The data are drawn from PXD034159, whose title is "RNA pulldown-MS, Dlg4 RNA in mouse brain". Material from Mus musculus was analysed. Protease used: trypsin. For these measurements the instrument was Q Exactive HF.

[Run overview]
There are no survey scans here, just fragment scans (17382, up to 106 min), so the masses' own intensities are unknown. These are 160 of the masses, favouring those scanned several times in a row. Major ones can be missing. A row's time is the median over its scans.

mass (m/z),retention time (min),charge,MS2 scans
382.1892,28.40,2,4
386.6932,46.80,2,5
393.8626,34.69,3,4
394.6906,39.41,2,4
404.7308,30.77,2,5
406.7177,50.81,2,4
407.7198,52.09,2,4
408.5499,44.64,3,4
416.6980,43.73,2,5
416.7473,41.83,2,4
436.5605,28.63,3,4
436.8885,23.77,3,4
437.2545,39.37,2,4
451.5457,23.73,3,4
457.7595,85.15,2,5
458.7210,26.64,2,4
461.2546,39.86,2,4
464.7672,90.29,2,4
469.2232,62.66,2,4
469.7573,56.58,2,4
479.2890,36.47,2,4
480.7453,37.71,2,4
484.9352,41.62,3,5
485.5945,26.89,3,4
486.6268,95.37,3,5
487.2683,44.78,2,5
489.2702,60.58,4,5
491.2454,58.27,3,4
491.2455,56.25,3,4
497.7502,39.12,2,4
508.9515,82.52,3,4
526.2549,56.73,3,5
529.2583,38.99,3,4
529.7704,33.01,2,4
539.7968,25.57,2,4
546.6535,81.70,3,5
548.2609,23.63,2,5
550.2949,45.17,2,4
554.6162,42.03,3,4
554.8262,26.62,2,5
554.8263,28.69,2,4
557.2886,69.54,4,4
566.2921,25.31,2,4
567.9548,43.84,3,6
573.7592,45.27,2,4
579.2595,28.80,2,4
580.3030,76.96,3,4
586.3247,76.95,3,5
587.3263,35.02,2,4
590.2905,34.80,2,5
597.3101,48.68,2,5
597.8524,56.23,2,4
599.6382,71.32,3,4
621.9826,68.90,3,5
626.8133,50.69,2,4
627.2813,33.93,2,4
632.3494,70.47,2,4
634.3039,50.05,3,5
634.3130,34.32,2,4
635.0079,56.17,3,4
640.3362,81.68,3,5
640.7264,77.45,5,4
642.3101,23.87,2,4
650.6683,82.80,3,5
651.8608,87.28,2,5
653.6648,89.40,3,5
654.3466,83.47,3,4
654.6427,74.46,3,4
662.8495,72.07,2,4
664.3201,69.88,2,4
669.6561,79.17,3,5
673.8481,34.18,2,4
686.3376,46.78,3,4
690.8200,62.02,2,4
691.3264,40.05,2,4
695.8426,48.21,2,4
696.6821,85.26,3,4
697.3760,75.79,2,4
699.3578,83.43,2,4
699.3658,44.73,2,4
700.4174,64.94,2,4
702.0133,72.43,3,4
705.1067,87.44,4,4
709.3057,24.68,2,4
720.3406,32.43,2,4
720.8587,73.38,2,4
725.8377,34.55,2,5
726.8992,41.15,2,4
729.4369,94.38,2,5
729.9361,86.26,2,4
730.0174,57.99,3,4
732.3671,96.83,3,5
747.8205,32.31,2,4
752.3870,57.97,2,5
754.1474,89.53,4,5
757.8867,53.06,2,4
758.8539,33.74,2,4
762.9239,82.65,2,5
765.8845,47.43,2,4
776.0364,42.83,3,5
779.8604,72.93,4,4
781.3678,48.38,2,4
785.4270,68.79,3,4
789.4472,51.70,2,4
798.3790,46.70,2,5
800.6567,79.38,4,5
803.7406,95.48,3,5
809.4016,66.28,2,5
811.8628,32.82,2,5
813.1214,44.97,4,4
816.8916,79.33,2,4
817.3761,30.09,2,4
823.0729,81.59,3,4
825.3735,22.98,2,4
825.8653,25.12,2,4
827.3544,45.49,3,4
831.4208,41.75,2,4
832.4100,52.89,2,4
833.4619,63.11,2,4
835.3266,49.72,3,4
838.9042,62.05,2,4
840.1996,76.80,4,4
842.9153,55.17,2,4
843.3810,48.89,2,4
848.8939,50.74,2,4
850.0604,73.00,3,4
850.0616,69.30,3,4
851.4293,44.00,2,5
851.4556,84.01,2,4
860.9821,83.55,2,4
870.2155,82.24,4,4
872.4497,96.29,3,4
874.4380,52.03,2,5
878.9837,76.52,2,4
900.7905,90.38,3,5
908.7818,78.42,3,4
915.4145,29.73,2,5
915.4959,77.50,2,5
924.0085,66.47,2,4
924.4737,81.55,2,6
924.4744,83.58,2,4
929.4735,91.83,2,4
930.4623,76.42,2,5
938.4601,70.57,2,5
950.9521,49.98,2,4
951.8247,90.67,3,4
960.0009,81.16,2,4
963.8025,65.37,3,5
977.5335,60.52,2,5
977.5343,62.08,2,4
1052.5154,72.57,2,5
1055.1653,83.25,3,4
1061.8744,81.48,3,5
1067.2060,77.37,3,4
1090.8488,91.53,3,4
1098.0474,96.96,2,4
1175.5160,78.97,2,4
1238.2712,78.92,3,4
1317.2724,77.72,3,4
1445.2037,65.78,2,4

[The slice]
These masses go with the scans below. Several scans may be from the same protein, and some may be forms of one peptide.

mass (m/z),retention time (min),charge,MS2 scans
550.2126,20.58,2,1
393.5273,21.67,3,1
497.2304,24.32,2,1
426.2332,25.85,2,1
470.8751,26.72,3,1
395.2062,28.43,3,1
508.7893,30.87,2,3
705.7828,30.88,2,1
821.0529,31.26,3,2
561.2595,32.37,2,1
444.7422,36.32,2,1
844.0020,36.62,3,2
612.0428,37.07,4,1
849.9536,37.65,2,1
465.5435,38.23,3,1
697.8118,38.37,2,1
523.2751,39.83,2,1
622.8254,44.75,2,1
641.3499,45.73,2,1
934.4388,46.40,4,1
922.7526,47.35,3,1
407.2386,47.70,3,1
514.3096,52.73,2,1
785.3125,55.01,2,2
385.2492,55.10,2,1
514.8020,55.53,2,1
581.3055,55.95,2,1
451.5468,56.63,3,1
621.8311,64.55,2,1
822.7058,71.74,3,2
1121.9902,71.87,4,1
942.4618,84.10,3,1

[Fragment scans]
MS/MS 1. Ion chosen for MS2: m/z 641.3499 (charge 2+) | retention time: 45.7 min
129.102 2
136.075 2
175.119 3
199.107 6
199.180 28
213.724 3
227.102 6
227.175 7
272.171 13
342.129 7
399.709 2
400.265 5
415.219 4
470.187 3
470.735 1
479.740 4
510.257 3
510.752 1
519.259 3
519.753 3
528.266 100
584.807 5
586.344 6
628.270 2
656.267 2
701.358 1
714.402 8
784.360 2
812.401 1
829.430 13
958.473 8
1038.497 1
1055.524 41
Peak labels:
- y1, 175.119
- y2, 272.171
- y3, 400.265
- y4, 586.344
- y5, 714.402
- y6, 829.430
- y6 2+, 415.219
- y7, 958.473
- y7 2+, 479.740
- y8, 1055.524
- y8 2+, 528.266
- y9 2+, 584.807
- b2, 227.175
- y6-NH3, 812.401
- y7-H2O 2+, 470.735
- y8-NH3, 1038.497
- y8-H2O 2+, 519.259
- y8-NH3 2+, 519.753
- a2, 199.180
- int(PE-CO), 199.107
- int(PE), 227.102
- int(PED), 342.129
- int(PEDQ), 470.187
- int(PEDQW), 656.267
- int(PEDQWK), 784.360
First choice: LLPEDQWKPR
P(correct): 99%

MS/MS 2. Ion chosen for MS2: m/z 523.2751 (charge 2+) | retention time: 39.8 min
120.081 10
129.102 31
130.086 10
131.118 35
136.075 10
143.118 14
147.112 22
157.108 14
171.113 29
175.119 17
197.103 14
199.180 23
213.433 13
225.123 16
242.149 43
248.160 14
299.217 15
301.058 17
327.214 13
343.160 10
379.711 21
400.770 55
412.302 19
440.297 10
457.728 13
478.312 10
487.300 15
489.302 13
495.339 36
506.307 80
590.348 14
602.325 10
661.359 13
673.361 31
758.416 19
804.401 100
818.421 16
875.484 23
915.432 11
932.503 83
Peak labels:
- y1, 175.119
- y4, 487.300
- y5, 602.325
- y6, 673.361
- y7, 804.401
- b2, 242.149
- y1-H2O, 157.108
- y8-NH3, 915.432
- y8-H2O 2+, 457.728
- b2-NH3, 225.123
First choice: LQMADQIAR
P(correct): 99%

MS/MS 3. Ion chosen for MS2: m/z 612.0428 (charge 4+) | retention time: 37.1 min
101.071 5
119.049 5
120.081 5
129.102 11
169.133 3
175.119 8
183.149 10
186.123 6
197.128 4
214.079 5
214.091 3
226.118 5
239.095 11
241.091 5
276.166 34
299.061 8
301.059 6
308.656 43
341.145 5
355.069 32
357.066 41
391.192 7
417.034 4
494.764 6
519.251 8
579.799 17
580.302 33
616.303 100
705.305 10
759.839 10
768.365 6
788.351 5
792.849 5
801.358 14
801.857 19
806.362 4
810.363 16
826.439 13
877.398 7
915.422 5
Peak labels:
- y1, 175.119
- y2, 276.166
- y3, 391.192
- y4, 519.251
- y5, 616.303
- y5 2+, 308.656
- y7, 826.439
- b2, 186.123
- b7, 705.305
- b14 2+, 759.839
- b15 2+, 810.363
- b15-H2O 2+, 801.358
- b15-NH3 2+, 801.857
- int(PV-CO), 169.133
- int(PV), 197.128
- int(PQ), 226.118
- int(PQD), 341.145
- immonium Q, 101.071
First choice: GKEDSSTPVMKDENTPIPQDTR
P(correct): 90%

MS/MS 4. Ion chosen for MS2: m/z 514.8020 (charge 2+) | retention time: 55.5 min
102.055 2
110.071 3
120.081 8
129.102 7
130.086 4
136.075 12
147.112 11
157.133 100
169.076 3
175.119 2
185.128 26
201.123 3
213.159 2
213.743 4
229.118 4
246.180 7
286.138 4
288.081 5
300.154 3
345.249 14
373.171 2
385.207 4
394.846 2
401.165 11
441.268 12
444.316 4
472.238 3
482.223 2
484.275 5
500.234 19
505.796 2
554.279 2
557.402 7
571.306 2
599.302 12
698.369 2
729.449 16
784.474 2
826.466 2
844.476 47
Peak labels:
- y1, 147.112
- y2, 246.180
- y3, 345.249
- y4, 444.316
- y5, 557.402
- y7, 729.449
- y8, 844.476
- b2, 185.128
- b3, 300.154
- y1-H2O, 129.102
- y1-NH3, 130.086
- y8-H2O, 826.466
- a2, 157.133
- p-H2O 2+, 505.796
- int(LN(deam)-CO), 201.123
- int(LV), 213.159
- int(LN(deam)), 229.118
- int(LN(deam)G), 286.138
- int(N(deam)GD), 288.081
- int(GDLV), 385.207
- int(LN(deam)GD), 401.165
First choice: ALN(deam)GDLVVVK
P(correct): 99%

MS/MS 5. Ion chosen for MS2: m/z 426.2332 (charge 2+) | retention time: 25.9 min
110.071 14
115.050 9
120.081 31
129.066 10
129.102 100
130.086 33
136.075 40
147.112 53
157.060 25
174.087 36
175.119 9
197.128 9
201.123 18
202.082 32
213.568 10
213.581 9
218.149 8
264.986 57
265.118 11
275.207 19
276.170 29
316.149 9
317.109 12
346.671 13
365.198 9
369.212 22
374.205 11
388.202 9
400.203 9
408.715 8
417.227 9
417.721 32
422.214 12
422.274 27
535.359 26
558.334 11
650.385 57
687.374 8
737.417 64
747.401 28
Peak labels:
- y1, 147.112
- y2, 275.207
- y3, 422.274
- y4, 535.359
- y5, 650.385
- y6, 737.417
- y6 2+, 369.212
- b2, 202.082
- b3, 317.109
- y1-H2O, 129.102
- y1-NH3, 130.086
- a2, 174.087
- p-H2O 2+, 417.227
- p-NH3 2+, 417.721
- int(FK), 276.170
- int(SDL), 316.149
- immonium F, 120.081
First choice: NSDLFKK
P(correct): 99%

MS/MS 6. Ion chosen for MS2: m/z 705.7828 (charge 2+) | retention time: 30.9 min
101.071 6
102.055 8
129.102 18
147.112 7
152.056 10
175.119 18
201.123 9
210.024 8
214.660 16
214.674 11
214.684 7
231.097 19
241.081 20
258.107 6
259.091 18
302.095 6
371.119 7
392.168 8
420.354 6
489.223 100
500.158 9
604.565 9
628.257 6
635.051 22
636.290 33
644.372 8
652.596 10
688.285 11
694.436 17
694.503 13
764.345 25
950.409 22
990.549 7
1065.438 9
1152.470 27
Peak labels:
- y1, 175.119
- y3, 392.168
- y4, 489.223
- y5, 636.290
- y6, 764.345
- y8, 950.409
- y9, 1065.438
- y10, 1152.470
- b2, 259.091
- b2-H2O, 241.081
- b5-H2O, 500.158
- a1, 102.055
- a2, 231.097
- int(EQ), 258.107
- int(DGE), 302.095
- immonium Q, 101.071
First choice: EESDGEQFPGC(cam)R
P(correct): 99%

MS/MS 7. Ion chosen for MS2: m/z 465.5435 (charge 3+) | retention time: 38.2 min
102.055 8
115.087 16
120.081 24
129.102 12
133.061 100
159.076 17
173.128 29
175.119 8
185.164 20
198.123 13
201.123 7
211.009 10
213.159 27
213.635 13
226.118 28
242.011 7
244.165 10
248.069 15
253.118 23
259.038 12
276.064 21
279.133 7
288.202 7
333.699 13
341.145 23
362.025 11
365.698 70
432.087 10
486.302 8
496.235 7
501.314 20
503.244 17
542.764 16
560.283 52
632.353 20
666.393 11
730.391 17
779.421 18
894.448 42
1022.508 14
Peak labels:
- y2, 244.165
- y4, 501.314
- y5, 632.353
- y6, 779.421
- y7, 894.448
- y8, 1022.508
- y9 2+, 560.283
- b2, 276.064
- y1-H2O, 129.102
- y8-NH3 2+, 503.244
- a2, 248.069
- int(PQD), 341.145
- immonium F, 120.081
First choice: DC(cam)PQDFMTRPK
P(correct): 99%

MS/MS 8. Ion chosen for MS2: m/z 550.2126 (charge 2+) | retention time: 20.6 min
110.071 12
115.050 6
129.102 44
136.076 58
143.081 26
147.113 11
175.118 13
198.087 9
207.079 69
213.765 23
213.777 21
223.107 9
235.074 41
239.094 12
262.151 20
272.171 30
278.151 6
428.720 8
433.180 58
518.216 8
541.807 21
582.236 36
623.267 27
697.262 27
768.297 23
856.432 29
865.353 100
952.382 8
Peak labels:
- y1, 147.113
- y5, 582.236
- y6, 697.262
- y7, 768.297
- y8, 865.353
- y8 2+, 433.180
- y9, 952.382
- b2, 235.074
- y1-H2O, 129.102
- a2, 207.079
- p-CH4SO 2+, 518.216
First choice: M(ox)SPADGSMC(cam)K
P(correct): 99%

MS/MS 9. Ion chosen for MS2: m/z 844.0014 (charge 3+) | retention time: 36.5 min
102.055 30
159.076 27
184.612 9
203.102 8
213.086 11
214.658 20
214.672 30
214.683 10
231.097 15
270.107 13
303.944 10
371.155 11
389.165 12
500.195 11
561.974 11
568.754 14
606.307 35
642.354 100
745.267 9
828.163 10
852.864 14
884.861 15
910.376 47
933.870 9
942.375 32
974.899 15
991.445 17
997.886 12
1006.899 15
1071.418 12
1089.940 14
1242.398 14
Peak labels:
- y14 2+, 852.864
- a2, 213.086
- immonium E, 102.055
First choice: (pyro)-QEC(cam)KC(cam)HGMSGSC(cam)TVRTC(cam)WM(ox)R
P(correct): 30%
Other contenders: (pyro)-QEC(cam)KC(cam)HGM(ox)SGSC(cam)TVRTC(cam)WMR, probability 30%

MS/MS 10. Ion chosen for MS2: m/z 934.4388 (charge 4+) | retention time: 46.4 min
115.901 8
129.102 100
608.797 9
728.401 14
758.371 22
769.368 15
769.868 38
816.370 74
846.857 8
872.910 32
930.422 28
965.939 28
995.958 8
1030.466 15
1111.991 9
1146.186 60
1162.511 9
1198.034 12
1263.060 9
Peak labels:
- y6, 728.401
- y14 2+, 816.370
- y15 2+, 872.910
- y16 2+, 930.422
- y17 2+, 965.939
- y18 2+, 1030.466
- y19 2+, 1111.991
- y20 2+, 1162.511
- y21 2+, 1198.034
- y30 3+, 1146.186
- b18 2+, 995.958
First choice: AVKPESNDKEIEATYEADIPEEGC(cam)GHHPLQQSR
P(correct): 90%

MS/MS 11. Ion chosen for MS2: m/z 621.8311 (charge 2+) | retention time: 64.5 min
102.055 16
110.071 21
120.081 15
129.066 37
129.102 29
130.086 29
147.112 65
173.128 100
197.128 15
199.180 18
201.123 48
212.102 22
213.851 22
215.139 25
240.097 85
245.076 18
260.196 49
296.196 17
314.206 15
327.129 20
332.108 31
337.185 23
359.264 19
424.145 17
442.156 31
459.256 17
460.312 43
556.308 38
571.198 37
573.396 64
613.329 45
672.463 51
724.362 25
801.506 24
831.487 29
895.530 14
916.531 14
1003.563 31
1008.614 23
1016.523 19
Peak labels:
- y1, 147.112
- y2, 260.196
- y3, 359.264
- y4, 460.312
- y5, 573.396
- y6, 672.463
- y7, 801.506
- y8, 916.531
- y9, 1003.563
- b2, 240.097
- b3, 327.129
- b4, 442.156
- b5, 571.198
- y1-H2O, 129.102
- y1-NH3, 130.086
- b4-H2O, 424.145
- a2, 212.102
- int(LT-H2O), 197.128
- int(LT), 215.139
- int(DE), 245.076
- int(SDE), 332.108
- immonium E, 102.055
First choice: (pyro)-QQSDEVLTVIK
P(correct): 99%
Probable co-eluting peptide: TVLQRPLSLIQGPPGTGK [z=3] - b2 201.123, b3 314.206, y5 459.256, y6 556.308, y7 613.329, b8 895.530, b9 1008.614

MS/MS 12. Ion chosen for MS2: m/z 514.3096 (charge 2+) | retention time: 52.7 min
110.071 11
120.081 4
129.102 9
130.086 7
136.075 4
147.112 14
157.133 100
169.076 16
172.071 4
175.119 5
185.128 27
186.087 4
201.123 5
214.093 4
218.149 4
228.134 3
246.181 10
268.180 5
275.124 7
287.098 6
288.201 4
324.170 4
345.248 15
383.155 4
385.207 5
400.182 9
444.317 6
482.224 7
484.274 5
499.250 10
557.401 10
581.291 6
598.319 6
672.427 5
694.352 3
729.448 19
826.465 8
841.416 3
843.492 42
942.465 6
Relative to scan 4, the neutral mass is about 0.98 Da lighter. The peaks in common include scan 4's b2, y1, y2, y3, y4, y5 and y7. Shifted by that mass: that scan's y8 to 843.492.
Peak labels:
- y1, 147.112
- y2, 246.181
- y3, 345.248
- y4, 444.317
- y5, 557.401
- y6, 672.427
- y7, 729.448
- y8, 843.492
- b2, 185.128
- y1-H2O, 129.102
- y1-NH3, 130.086
- y8-NH3, 826.465
- a2, 157.133
- int(NG), 172.071
- int(LN), 228.134
- int(NGD), 287.098
- int(GDLV), 385.207
- int(LNGD), 400.182
First choice: ALNGDLVVVK
P(correct): 99%

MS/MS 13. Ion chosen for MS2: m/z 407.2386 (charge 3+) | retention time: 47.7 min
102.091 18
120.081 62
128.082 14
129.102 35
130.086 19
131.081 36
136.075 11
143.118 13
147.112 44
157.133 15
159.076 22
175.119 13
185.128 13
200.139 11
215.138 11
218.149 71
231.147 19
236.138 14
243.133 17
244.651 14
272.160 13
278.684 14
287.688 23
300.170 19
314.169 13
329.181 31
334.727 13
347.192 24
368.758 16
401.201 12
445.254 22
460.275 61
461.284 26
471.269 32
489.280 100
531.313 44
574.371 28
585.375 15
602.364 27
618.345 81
Peak labels:
- y1, 175.119
- y5, 602.364
- b2, 215.138
- b5, 531.313
- b6, 618.345
- y3-NH3 2+, 200.139
- b7-H2O 2+, 329.181
First choice: TIKTSSGEIKR
P(correct): 50%
Other contenders: KTM(ox)AAKLEIAK, probability 10%

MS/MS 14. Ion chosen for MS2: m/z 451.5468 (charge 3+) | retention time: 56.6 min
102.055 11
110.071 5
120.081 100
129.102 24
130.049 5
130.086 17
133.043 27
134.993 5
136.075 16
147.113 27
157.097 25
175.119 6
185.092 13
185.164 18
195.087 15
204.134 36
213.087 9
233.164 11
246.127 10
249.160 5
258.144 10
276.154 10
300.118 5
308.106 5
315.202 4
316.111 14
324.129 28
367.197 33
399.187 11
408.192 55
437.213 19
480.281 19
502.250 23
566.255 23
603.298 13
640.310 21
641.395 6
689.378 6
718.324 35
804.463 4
Peak labels:
- y1, 147.113
- y2, 204.134
- y3, 367.197
- y4, 480.281
- y5, 640.310
- b2, 195.087
- b3, 324.129
- b4, 437.213
- b5, 566.255
- y1-H2O, 129.102
- y1-NH3, 130.086
- int(FC(cam)), 308.106
- immonium E, 102.055
- immonium H, 110.071
- immonium F, 120.081
- immonium C(cam), 133.043
- immonium Y, 136.075
First choice: GHELEFC(cam)LYGK
P(correct): 99%

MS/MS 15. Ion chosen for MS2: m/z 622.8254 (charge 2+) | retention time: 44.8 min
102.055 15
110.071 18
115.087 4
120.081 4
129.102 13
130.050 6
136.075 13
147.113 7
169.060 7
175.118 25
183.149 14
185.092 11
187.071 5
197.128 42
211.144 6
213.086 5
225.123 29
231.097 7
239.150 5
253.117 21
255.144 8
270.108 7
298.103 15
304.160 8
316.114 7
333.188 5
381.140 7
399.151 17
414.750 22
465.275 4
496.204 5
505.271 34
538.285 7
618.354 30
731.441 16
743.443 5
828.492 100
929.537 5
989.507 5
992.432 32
Peak labels:
- y1, 175.118
- y3, 333.188
- y5, 505.271
- y6, 618.354
- y7, 731.441
- y8, 828.492
- y8 2+, 414.750
- y9, 929.537
- y9 2+, 465.275
- b2, 187.071
- b3, 316.114
- b2-H2O, 169.060
- b3-H2O, 298.103
- b4-H2O, 399.151
- b5-H2O, 496.204
- a1, 102.055
- int(PL-CO), 183.149
- int(PL), 211.144
- int(ET-H2O), 213.086
- int(ET), 231.097
First choice: EGETPLLTASAR
P(correct): 99%

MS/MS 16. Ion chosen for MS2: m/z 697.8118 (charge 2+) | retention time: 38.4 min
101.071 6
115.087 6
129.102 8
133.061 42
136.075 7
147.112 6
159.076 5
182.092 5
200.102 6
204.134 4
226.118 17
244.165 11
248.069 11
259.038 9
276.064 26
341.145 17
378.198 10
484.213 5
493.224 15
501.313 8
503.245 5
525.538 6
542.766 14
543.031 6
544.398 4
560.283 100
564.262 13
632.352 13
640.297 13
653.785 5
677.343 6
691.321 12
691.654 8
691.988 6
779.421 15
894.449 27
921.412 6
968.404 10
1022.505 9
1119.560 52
The same neutral mass as scan 7, at another charge and at about the same time. Recurring here: that scan's b2, y2, y4, y5, y6, y7, y8 and y9 2+.
Peak labels:
- y1, 147.112
- y2, 244.165
- y4, 501.313
- y5, 632.352
- y6, 779.421
- y7, 894.449
- y8, 1022.505
- y9, 1119.560
- y9 2+, 560.283
- y10 2+, 640.297
- b2, 276.064
- y1-H2O, 129.102
- y8-NH3 2+, 503.245
- a2, 248.069
- int(PQ), 226.118
- int(PQD), 341.145
- immonium Q, 101.071
First choice: DC(cam)PQDFMTRPK
P(correct): 99%

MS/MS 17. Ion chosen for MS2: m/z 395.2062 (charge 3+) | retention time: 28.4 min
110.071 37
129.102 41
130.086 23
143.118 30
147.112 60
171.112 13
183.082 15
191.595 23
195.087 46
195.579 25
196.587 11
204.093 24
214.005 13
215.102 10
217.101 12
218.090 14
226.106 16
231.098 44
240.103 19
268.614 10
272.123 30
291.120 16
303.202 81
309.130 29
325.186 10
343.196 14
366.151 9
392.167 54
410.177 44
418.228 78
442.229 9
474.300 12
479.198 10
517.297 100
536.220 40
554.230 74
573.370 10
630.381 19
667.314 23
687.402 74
Peak labels:
- y1, 147.112
- y3, 303.202
- y4, 418.228
- y5, 517.297
- y6, 630.381
- y7, 687.402
- b2, 195.087
- b3, 309.130
- b4, 410.177
- b6, 554.230
- b7, 667.314
- y1-H2O, 129.102
- y1-NH3, 130.086
- b3-H2O, 291.120
- b4-H2O, 392.167
- b4-H2O 2+, 196.587
- b5-H2O, 479.198
- b5-H2O 2+, 240.103
- b6-H2O, 536.220
- b6-H2O 2+, 268.614
- int(GL-CO), 143.118
- int(GL), 171.112
- int(VD), 215.102
- int(VDG), 272.123
- immonium H, 110.071
First choice: HGNTSGLVDGVK
P(correct): 99%

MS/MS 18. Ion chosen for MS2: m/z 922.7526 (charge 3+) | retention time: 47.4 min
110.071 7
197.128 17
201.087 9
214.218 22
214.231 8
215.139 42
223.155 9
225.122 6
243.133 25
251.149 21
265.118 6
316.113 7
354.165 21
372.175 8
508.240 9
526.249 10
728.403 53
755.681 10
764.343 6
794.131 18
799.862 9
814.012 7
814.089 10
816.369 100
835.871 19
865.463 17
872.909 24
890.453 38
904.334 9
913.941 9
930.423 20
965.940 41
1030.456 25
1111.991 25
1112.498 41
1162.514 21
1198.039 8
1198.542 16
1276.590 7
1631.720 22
Compared with scan 10, the neutral mass is about 968.49 Da lighter. Shared peaks include that scan's y14 2+, y15 2+, y16 2+, y17 2+, y18 2+, y19 2+, y20 2+ and y21 2+.
Peak labels:
- y6, 728.403
- y7, 865.463
- y11, 1276.590
- y14, 1631.720
- y14 2+, 816.369
- y15 2+, 872.909
- y16 2+, 930.423
- y17 2+, 965.940
- y18 2+, 1030.456
- y19 2+, 1111.991
- y20 2+, 1162.514
- y21 2+, 1198.039
- b2, 243.133
- b3, 372.175
- b2-H2O, 225.122
- b3-H2O, 354.165
- b5-H2O, 526.249
- a2, 215.139
- int(EA), 201.087
- int(TY), 265.118
- int(EAD), 316.113
- immonium H, 110.071
- y19 2+ 13C, 1112.498
- y21 2+ 13C, 1198.542
First choice: EIEATYEADIPEEGC(cam)GHHPLQQSR
P(correct): 99%

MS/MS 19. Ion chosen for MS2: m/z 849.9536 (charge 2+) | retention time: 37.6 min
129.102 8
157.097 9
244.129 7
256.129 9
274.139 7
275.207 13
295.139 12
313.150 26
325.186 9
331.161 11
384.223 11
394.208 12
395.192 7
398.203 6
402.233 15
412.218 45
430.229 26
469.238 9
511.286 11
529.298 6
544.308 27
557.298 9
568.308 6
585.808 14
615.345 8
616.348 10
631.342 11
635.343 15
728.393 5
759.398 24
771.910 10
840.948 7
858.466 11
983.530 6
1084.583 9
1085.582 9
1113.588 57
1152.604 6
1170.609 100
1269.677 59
Peak labels:
- y2, 275.207
- y5, 544.308
- y6, 631.342
- y8, 759.398
- y9, 858.466
- y12, 1113.588
- y12 2+, 557.298
- y13, 1170.609
- y13 2+, 585.808
- y14, 1269.677
- y14 2+, 635.343
- y16 2+, 728.393
- y17 2+, 771.910
- b2, 157.097
- b3, 244.129
- b4, 331.161
- b5, 430.229
- b6, 529.298
- y13-H2O, 1152.604
- b4-H2O, 313.150
- b5-H2O, 412.218
- b6-H2O, 511.286
- b7-H2O, 568.308
- a2, 129.102
- a5, 402.233
- p-H2O 2+, 840.948
- int(PSA), 256.129
- int(VSS), 274.139
- int(PGDK), 398.203
First choice: GVSSVVGPSAVGASPGDKK
P(correct): 99%

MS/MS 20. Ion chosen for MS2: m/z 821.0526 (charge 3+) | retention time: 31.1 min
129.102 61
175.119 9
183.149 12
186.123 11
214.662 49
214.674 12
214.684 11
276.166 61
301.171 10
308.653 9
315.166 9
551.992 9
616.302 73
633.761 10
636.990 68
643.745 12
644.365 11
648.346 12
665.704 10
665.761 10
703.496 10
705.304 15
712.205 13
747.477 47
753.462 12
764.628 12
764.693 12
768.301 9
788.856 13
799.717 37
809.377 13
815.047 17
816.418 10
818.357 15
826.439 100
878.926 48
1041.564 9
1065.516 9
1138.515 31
Relative to scan 3, the neutral mass is about 15.99 Da heavier. Shared peaks include that scan's b2, b7, y1, y2, y5, y5 2+ and y7. Moved by the same mass, divided by the ion's charge: that scan's b15 2+ to 818.357.
Peak labels:
- y1, 175.119
- y2, 276.166
- y5, 616.302
- y5 2+, 308.653
- y7, 826.439
- y15 2+, 878.926
- y20 2+, 1138.515
- b2, 186.123
- b3, 315.166
- b7, 705.304
- b15 2+, 818.357
- p-CH4SO 3+, 799.717
- p-H2O 3+, 815.047
First choice: GKEDSSTPVM(ox)KDENTPIPQDTR
P(correct): 90%

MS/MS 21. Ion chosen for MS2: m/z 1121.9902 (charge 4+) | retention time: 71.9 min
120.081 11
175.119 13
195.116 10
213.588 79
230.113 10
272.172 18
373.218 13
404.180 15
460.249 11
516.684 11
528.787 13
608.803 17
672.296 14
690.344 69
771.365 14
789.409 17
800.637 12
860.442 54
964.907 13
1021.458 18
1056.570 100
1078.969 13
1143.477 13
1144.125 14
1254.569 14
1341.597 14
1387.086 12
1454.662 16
Peak labels:
- y1, 175.119
- y2, 272.172
- y3, 373.218
- y4, 460.249
- y6, 690.344
- y7, 789.409
- y8, 860.442
- y10, 1056.570
- y10 2+, 528.787
- y11 2+, 608.803
- b17 2+, 964.907
- b18 2+, 1021.458
- b19 2+, 1078.969
- b24 2+, 1387.086
- int(TQ), 230.113
- immonium F, 120.081
First choice: ENQEGDKEEDHAGTFQIIDEEETQFM(ox)SNC(cam)PVAVTESTPR at M+1
P(correct): 85%

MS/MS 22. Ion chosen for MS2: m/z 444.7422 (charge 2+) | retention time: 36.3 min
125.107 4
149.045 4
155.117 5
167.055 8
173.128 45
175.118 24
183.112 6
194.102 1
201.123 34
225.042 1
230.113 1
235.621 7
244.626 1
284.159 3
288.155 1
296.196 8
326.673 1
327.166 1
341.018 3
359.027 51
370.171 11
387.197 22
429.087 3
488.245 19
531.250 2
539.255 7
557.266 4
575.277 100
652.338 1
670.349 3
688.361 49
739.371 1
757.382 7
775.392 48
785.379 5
Peak labels:
- y1, 175.118
- y3, 387.197
- y4, 488.245
- y4 2+, 244.626
- y5, 575.277
- y6, 688.361
- y7, 775.392
- b2, 201.123
- y3-NH3, 370.171
- y4-H2O 2+, 235.621
- y5-H2O, 557.266
- y6-H2O, 670.349
- y7-H2O, 757.382
- b2-H2O, 183.112
- b3-H2O, 296.196
- a2, 173.128
- int(SIS), 288.155
First choice: LSISTPDR
P(correct): 99%

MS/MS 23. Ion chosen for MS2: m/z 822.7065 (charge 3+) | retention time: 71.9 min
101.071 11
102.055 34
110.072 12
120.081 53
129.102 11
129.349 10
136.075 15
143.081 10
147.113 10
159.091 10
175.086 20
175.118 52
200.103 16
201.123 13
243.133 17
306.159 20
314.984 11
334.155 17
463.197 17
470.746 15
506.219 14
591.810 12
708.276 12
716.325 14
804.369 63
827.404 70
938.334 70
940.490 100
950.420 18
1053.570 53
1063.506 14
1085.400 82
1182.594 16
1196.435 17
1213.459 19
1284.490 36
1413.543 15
Peak labels:
- y1, 175.118
- y4, 506.219
- y6, 708.276
- y8, 938.334
- y9, 1085.400
- y10, 1213.459
- y11, 1284.490
- y12, 1413.543
- b8, 827.404
- b9, 940.490
- b9 2+, 470.746
- b10, 1053.570
- b11 2+, 591.810
- y10-NH3, 1196.435
- int(AQ), 200.103
- int(IE), 243.133
- immonium Q, 101.071
- immonium E, 102.055
- immonium F, 120.081
- immonium W, 159.091
First choice: KGWSGPDVIIEAQFDDSDSEDR
P(correct): 90%

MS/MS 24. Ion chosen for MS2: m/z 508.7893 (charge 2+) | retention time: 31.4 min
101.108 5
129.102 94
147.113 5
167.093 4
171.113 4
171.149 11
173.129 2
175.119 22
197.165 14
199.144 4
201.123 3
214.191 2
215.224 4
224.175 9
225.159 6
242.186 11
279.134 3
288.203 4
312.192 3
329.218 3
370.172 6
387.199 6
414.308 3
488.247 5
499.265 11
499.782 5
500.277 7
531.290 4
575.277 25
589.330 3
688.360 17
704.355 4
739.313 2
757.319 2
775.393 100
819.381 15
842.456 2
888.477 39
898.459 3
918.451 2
Relative to scan 22, this peptide measures about 128.09 Da heavier. Shared peaks include that scan's y1, y3, y4, y5, y6 and y7. Shifted by that mass: that scan's b2 to 329.218 (b3 here).
Peak labels:
- y1, 175.119
- y3, 387.199
- y4, 488.247
- y5, 575.277
- y6, 688.360
- y7, 775.393
- y8, 888.477
- b2, 242.186
- b3, 329.218
- b8, 842.456
- y3-NH3, 370.172
- y5-H2O 2+, 279.134
- b2-H2O, 224.175
- b2-NH3, 225.159
- b3-NH3, 312.192
- a1, 101.108
- a2, 214.191
- p-H2O 2+, 499.782
- p-NH3 2+, 500.277
- int(LS-CO), 173.129
- int(LS), 201.123
First choice: KLSISTPDR
P(correct): 99%

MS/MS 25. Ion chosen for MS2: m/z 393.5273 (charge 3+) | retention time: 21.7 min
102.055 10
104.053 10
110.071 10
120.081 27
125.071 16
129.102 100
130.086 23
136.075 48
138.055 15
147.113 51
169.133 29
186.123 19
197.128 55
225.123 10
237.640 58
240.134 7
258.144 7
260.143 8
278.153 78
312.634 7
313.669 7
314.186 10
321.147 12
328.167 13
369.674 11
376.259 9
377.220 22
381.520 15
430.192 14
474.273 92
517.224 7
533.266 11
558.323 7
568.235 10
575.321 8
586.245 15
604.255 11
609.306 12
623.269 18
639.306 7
Peak labels:
- y1, 147.113
- y2, 278.153
- y3, 377.220
- y4, 474.273
- y4 2+, 237.640
- y5, 575.321
- b2, 186.123
- b4, 430.192
- b5, 517.224
- b6, 604.255
- y1-H2O, 129.102
- y1-NH3, 130.086
- y2-H2O, 260.143
- b6-H2O, 586.245
- int(PV-CO), 169.133
- int(PV), 197.128
- int(KE-H2O), 240.134
- int(KE), 258.144
- int(PVM), 328.167
- immonium E, 102.055
- immonium M, 104.053
First choice: GKEDSSTPVMK
P(correct): 99%

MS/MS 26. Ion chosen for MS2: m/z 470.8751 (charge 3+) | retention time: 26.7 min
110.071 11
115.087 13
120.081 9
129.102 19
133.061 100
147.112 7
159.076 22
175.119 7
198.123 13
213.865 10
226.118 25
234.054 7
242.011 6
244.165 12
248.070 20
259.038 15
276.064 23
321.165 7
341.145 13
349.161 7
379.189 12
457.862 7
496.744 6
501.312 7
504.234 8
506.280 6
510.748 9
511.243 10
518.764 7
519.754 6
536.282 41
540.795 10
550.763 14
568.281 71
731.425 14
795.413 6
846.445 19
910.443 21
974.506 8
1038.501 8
Relative to scan 16, the neutral mass is about 15.99 Da heavier. The peaks in common include that scan's b2, y1, y2 and y4. Shifted by that mass, divided by the ion's charge: scan 16's y6 to 795.413, y7 to 910.443, y8 to 1038.501, y9 2+ to 568.281.
Peak labels:
- y1, 147.112
- y2, 244.165
- y4, 501.312
- y6, 795.413
- y7, 910.443
- y8, 1038.501
- y8 2+, 519.754
- y9 2+, 568.281
- y9 3+, 379.189
- b2, 276.064
- y1-H2O, 129.102
- y7-CH4SO, 846.445
- y8-CH4SO, 974.506
- y8-H2O 2+, 510.748
- y8-NH3 2+, 511.243
- y9-CH4SO 2+, 536.282
- a2, 248.070
- int(PQD), 341.145
- immonium F, 120.081
First choice: DC(cam)PQDFM(ox)TRPK
P(correct): 99%

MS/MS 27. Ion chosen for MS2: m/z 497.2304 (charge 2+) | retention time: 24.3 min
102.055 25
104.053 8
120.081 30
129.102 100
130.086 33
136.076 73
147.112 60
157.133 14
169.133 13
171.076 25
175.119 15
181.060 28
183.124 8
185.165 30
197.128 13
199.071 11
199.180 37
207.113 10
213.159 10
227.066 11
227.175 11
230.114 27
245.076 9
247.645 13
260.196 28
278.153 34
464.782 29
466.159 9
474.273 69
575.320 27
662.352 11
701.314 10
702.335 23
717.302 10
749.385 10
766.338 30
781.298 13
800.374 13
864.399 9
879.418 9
Against scan 25, the neutral mass is about 185.11 Da lighter. Shared peaks include scan 25's y1, y2, y4 and y5. Shifted by that mass: that scan's b4 to 245.076 (b2 here).
Peak labels:
- y1, 147.112
- y2, 278.153
- y4, 474.273
- y5, 575.320
- y6, 662.352
- y7, 749.385
- b2, 245.076
- y1-H2O, 129.102
- y1-NH3, 130.086
- b2-H2O, 227.066
- a1, 102.055
- immonium M, 104.053
First choice: EDSSTPVMK
P(correct): 99%

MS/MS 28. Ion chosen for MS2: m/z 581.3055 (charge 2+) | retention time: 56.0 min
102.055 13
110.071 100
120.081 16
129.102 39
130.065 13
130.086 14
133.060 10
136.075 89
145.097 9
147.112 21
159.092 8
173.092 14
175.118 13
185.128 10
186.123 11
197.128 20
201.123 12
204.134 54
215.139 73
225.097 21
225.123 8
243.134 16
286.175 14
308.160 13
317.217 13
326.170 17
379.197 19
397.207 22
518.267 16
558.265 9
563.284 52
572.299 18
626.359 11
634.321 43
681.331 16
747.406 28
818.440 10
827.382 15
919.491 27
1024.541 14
Peak labels:
- y1, 147.112
- y2, 204.134
- y3, 317.217
- y9, 1024.541
- b2, 225.097
- b5, 558.265
- y1-H2O, 129.102
- y1-NH3, 130.086
- y2-H2O, 186.123
- b7-H2O, 827.382
- p-H2O 2+, 572.299
- int(TI-H2O), 197.128
- int(TI), 215.139
- immonium H, 110.071
- immonium Y, 136.075
- immonium W, 159.092
First choice: HSGYLWTIGK
P(correct): 99%
Probable co-eluting peptide: EITALAPSTMK [z=2] - b2 243.134, y3 379.197, y5 563.284, y6 634.321, y7 747.406, y8 818.440, y9 919.491

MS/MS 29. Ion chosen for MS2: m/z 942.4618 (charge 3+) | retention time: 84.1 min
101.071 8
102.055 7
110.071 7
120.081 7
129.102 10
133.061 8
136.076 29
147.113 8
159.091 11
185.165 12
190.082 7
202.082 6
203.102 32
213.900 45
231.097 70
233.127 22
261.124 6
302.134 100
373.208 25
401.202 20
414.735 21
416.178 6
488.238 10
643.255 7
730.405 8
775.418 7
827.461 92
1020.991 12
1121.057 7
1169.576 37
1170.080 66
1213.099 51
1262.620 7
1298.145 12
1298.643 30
Peak labels:
- y1, 147.113
- y8, 730.405
- y9, 827.461
- y20 2+, 1020.991
- y22 2+, 1121.057
- y23 2+, 1169.576
- y24 2+, 1213.099
- y25 2+, 1262.620
- y26 2+, 1298.145
- b2, 231.097
- b3, 302.134
- b4, 401.202
- b5, 488.238
- y1-H2O, 129.102
- a2, 203.102
- a4, 373.208
- int(NS), 202.082
- immonium Q, 101.071
- immonium E, 102.055
- immonium F, 120.081
- y23 2+ 13C, 1170.080
- y26 2+ 13C, 1298.643
First choice: TEAVSPTVSQLSAVFENSEPPGALTSGK with a sodium ion in place of a proton (+21.982 Da); the site is not settled
P(correct): 40%

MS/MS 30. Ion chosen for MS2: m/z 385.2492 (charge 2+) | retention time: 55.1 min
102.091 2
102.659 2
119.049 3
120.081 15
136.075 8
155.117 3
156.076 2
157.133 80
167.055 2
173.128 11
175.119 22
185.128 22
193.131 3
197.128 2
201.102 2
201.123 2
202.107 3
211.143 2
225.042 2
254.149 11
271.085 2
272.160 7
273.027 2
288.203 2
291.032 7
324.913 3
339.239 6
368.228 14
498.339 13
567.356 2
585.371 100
Peak labels:
- y1, 175.119
- y2, 288.203
- y4, 498.339
- y5, 585.371
- b2, 185.128
- b3, 272.160
- y3-NH3, 368.228
- y5-H2O, 567.356
- b3-H2O, 254.149
- a2, 157.133
- int(LS-CO), 173.128
- int(LS), 201.123
- int(IP), 211.143
First choice: ALSIPLR
P(correct): 95%

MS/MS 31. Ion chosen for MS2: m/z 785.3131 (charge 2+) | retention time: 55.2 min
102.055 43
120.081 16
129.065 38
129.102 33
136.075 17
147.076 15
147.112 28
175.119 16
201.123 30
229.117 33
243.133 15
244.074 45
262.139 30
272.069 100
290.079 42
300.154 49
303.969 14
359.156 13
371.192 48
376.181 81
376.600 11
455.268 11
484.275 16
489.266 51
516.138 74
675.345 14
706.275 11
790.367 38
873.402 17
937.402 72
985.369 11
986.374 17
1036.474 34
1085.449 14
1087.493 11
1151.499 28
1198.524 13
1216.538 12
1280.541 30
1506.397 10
Peak labels:
- y1, 147.112
- y2, 262.139
- y3, 376.181
- y4, 489.266
- y5, 675.345
- y6, 790.367
- y7, 937.402
- y8, 1036.474
- y9, 1151.499
- y10, 1280.541
- b2, 290.079
- y1-H2O, 129.102
- y3-NH3, 359.156
- y7-CH4SO, 873.402
- y10-CH4SO, 1216.538
- b2-H2O, 272.069
- b4-H2O, 516.138
- a1, 102.055
First choice: EC(cam)EDVM(ox)DWINDK
P(correct): 99%

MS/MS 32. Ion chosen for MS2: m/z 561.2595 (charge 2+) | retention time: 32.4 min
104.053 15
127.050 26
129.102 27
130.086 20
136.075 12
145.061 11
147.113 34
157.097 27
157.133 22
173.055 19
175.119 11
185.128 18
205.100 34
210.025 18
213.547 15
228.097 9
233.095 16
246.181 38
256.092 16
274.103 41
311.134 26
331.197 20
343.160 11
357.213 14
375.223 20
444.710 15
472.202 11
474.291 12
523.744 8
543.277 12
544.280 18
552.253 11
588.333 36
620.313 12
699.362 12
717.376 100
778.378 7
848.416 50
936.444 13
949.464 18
Peak labels:
- y1, 147.113
- y2, 246.181
- y3, 375.223
- y4, 474.291
- y5, 588.333
- y6, 717.376
- y7, 848.416
- y8, 949.464
- b2, 173.055
- b3, 274.103
- y1-H2O, 129.102
- y1-NH3, 130.086
- y3-H2O, 357.213
- y6-H2O, 699.362
- y9-H2O 2+, 523.744
- b3-H2O, 256.092
- a2, 145.061
- p-H2O 2+, 552.253
- int(TM-CO), 205.100
- int(TM), 233.095
- int(ENV), 343.160
- int(ENVE), 472.202
- immonium M, 104.053
First choice: GDTMENVEVK
P(correct): 99%

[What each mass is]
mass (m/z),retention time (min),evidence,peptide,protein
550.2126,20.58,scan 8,M(ox)SPADGSMC(cam)K,Spon1
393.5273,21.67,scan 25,GKEDSSTPVMK,Dis3l2
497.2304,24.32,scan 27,EDSSTPVMK,Dis3l2
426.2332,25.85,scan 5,NSDLFKK,Dis3l2
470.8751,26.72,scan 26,DC(cam)PQDFM(ox)TRPK,Dis3l2
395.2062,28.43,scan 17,HGNTSGLVDGVK,Dis3l2
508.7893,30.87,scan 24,KLSISTPDR,Dis3l2
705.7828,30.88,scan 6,EESDGEQFPGC(cam)R,Spon1
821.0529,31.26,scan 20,GKEDSSTPVM(ox)KDENTPIPQDTR,Dis3l2
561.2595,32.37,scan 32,GDTMENVEVK,Ppp1r9a
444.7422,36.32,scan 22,LSISTPDR,Dis3l2
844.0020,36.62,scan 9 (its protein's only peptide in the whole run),(pyro)-QEC(cam)KC(cam)HGMSGSC(cam)TVRTC(cam)WM(ox)R (only a guess),"Wnt1, if the peptide is right (rests on one peptide)"
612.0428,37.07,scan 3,GKEDSSTPVMKDENTPIPQDTR,Dis3l2
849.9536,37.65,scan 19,GVSSVVGPSAVGASPGDKK,Dis3l2
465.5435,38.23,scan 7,DC(cam)PQDFMTRPK,Dis3l2
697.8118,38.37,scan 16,DC(cam)PQDFMTRPK,Dis3l2
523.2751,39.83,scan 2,LQMADQIAR,Cadps
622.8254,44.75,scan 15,EGETPLLTASAR,Dapk1
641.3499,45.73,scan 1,LLPEDQWKPR,a variant or close relative of Dis3l2
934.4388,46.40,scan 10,AVKPESNDKEIEATYEADIPEEGC(cam)GHHPLQQSR,Dis3l2
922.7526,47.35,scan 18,EIEATYEADIPEEGC(cam)GHHPLQQSR,Dis3l2
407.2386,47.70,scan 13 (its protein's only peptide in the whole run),TIKTSSGEIKR (only a guess),"Znf592 (or a close relative), if the peptide is right (rests on one peptide)"
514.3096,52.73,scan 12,ALNGDLVVVK,Dis3l2
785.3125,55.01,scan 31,EC(cam)EDVM(ox)DWINDK,Sptan1
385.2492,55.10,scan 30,ALSIPLR,Endod1
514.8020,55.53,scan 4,ALN(deam)GDLVVVK,Dis3l2
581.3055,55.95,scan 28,HSGYLWTIGK,Cadps
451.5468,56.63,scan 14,GHELEFC(cam)LYGK,Sort1
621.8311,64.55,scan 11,(pyro)-QQSDEVLTVIK,Spon1
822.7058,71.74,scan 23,KGWSGPDVIIEAQFDDSDSEDR,Dis3l2
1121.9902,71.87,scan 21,ENQEGDKEEDHAGTFQIIDEEETQFM(ox)SNC(cam)PVAVTESTPR at M+1,Spon1
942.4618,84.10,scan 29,"TEAVSPTVSQLSAVFENSEPPGALTSGK plus a sodium ion in place of a proton (+21.982 Da), site not determined (only a guess)","Ppp1r9a, if the peptide is right"

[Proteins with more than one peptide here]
- Scans 1, 3, 4, 5, 7, 10, 12, 16, 17, 18, 19, 20, 22, 23, 24, 25, 26 and 27: 14 peptides of DIS3-like exonuclease 2 (Dis3l2, Q8CI75) or of its close relatives.
- Scans 2 and 28: 2 peptides of Calcium-dependent secretion activator 1 (Cadps, Q80TJ1). These scans cover residues 313-321 and 522-531 of its 1355 residues.
- Scans 6, 8, 11 and 21: 4 peptides of Spondin-1 (Spon1, Q8VCC9). These scans cover residues 100-138, 274-284, 587-596 and 745-756 of its 807 residues.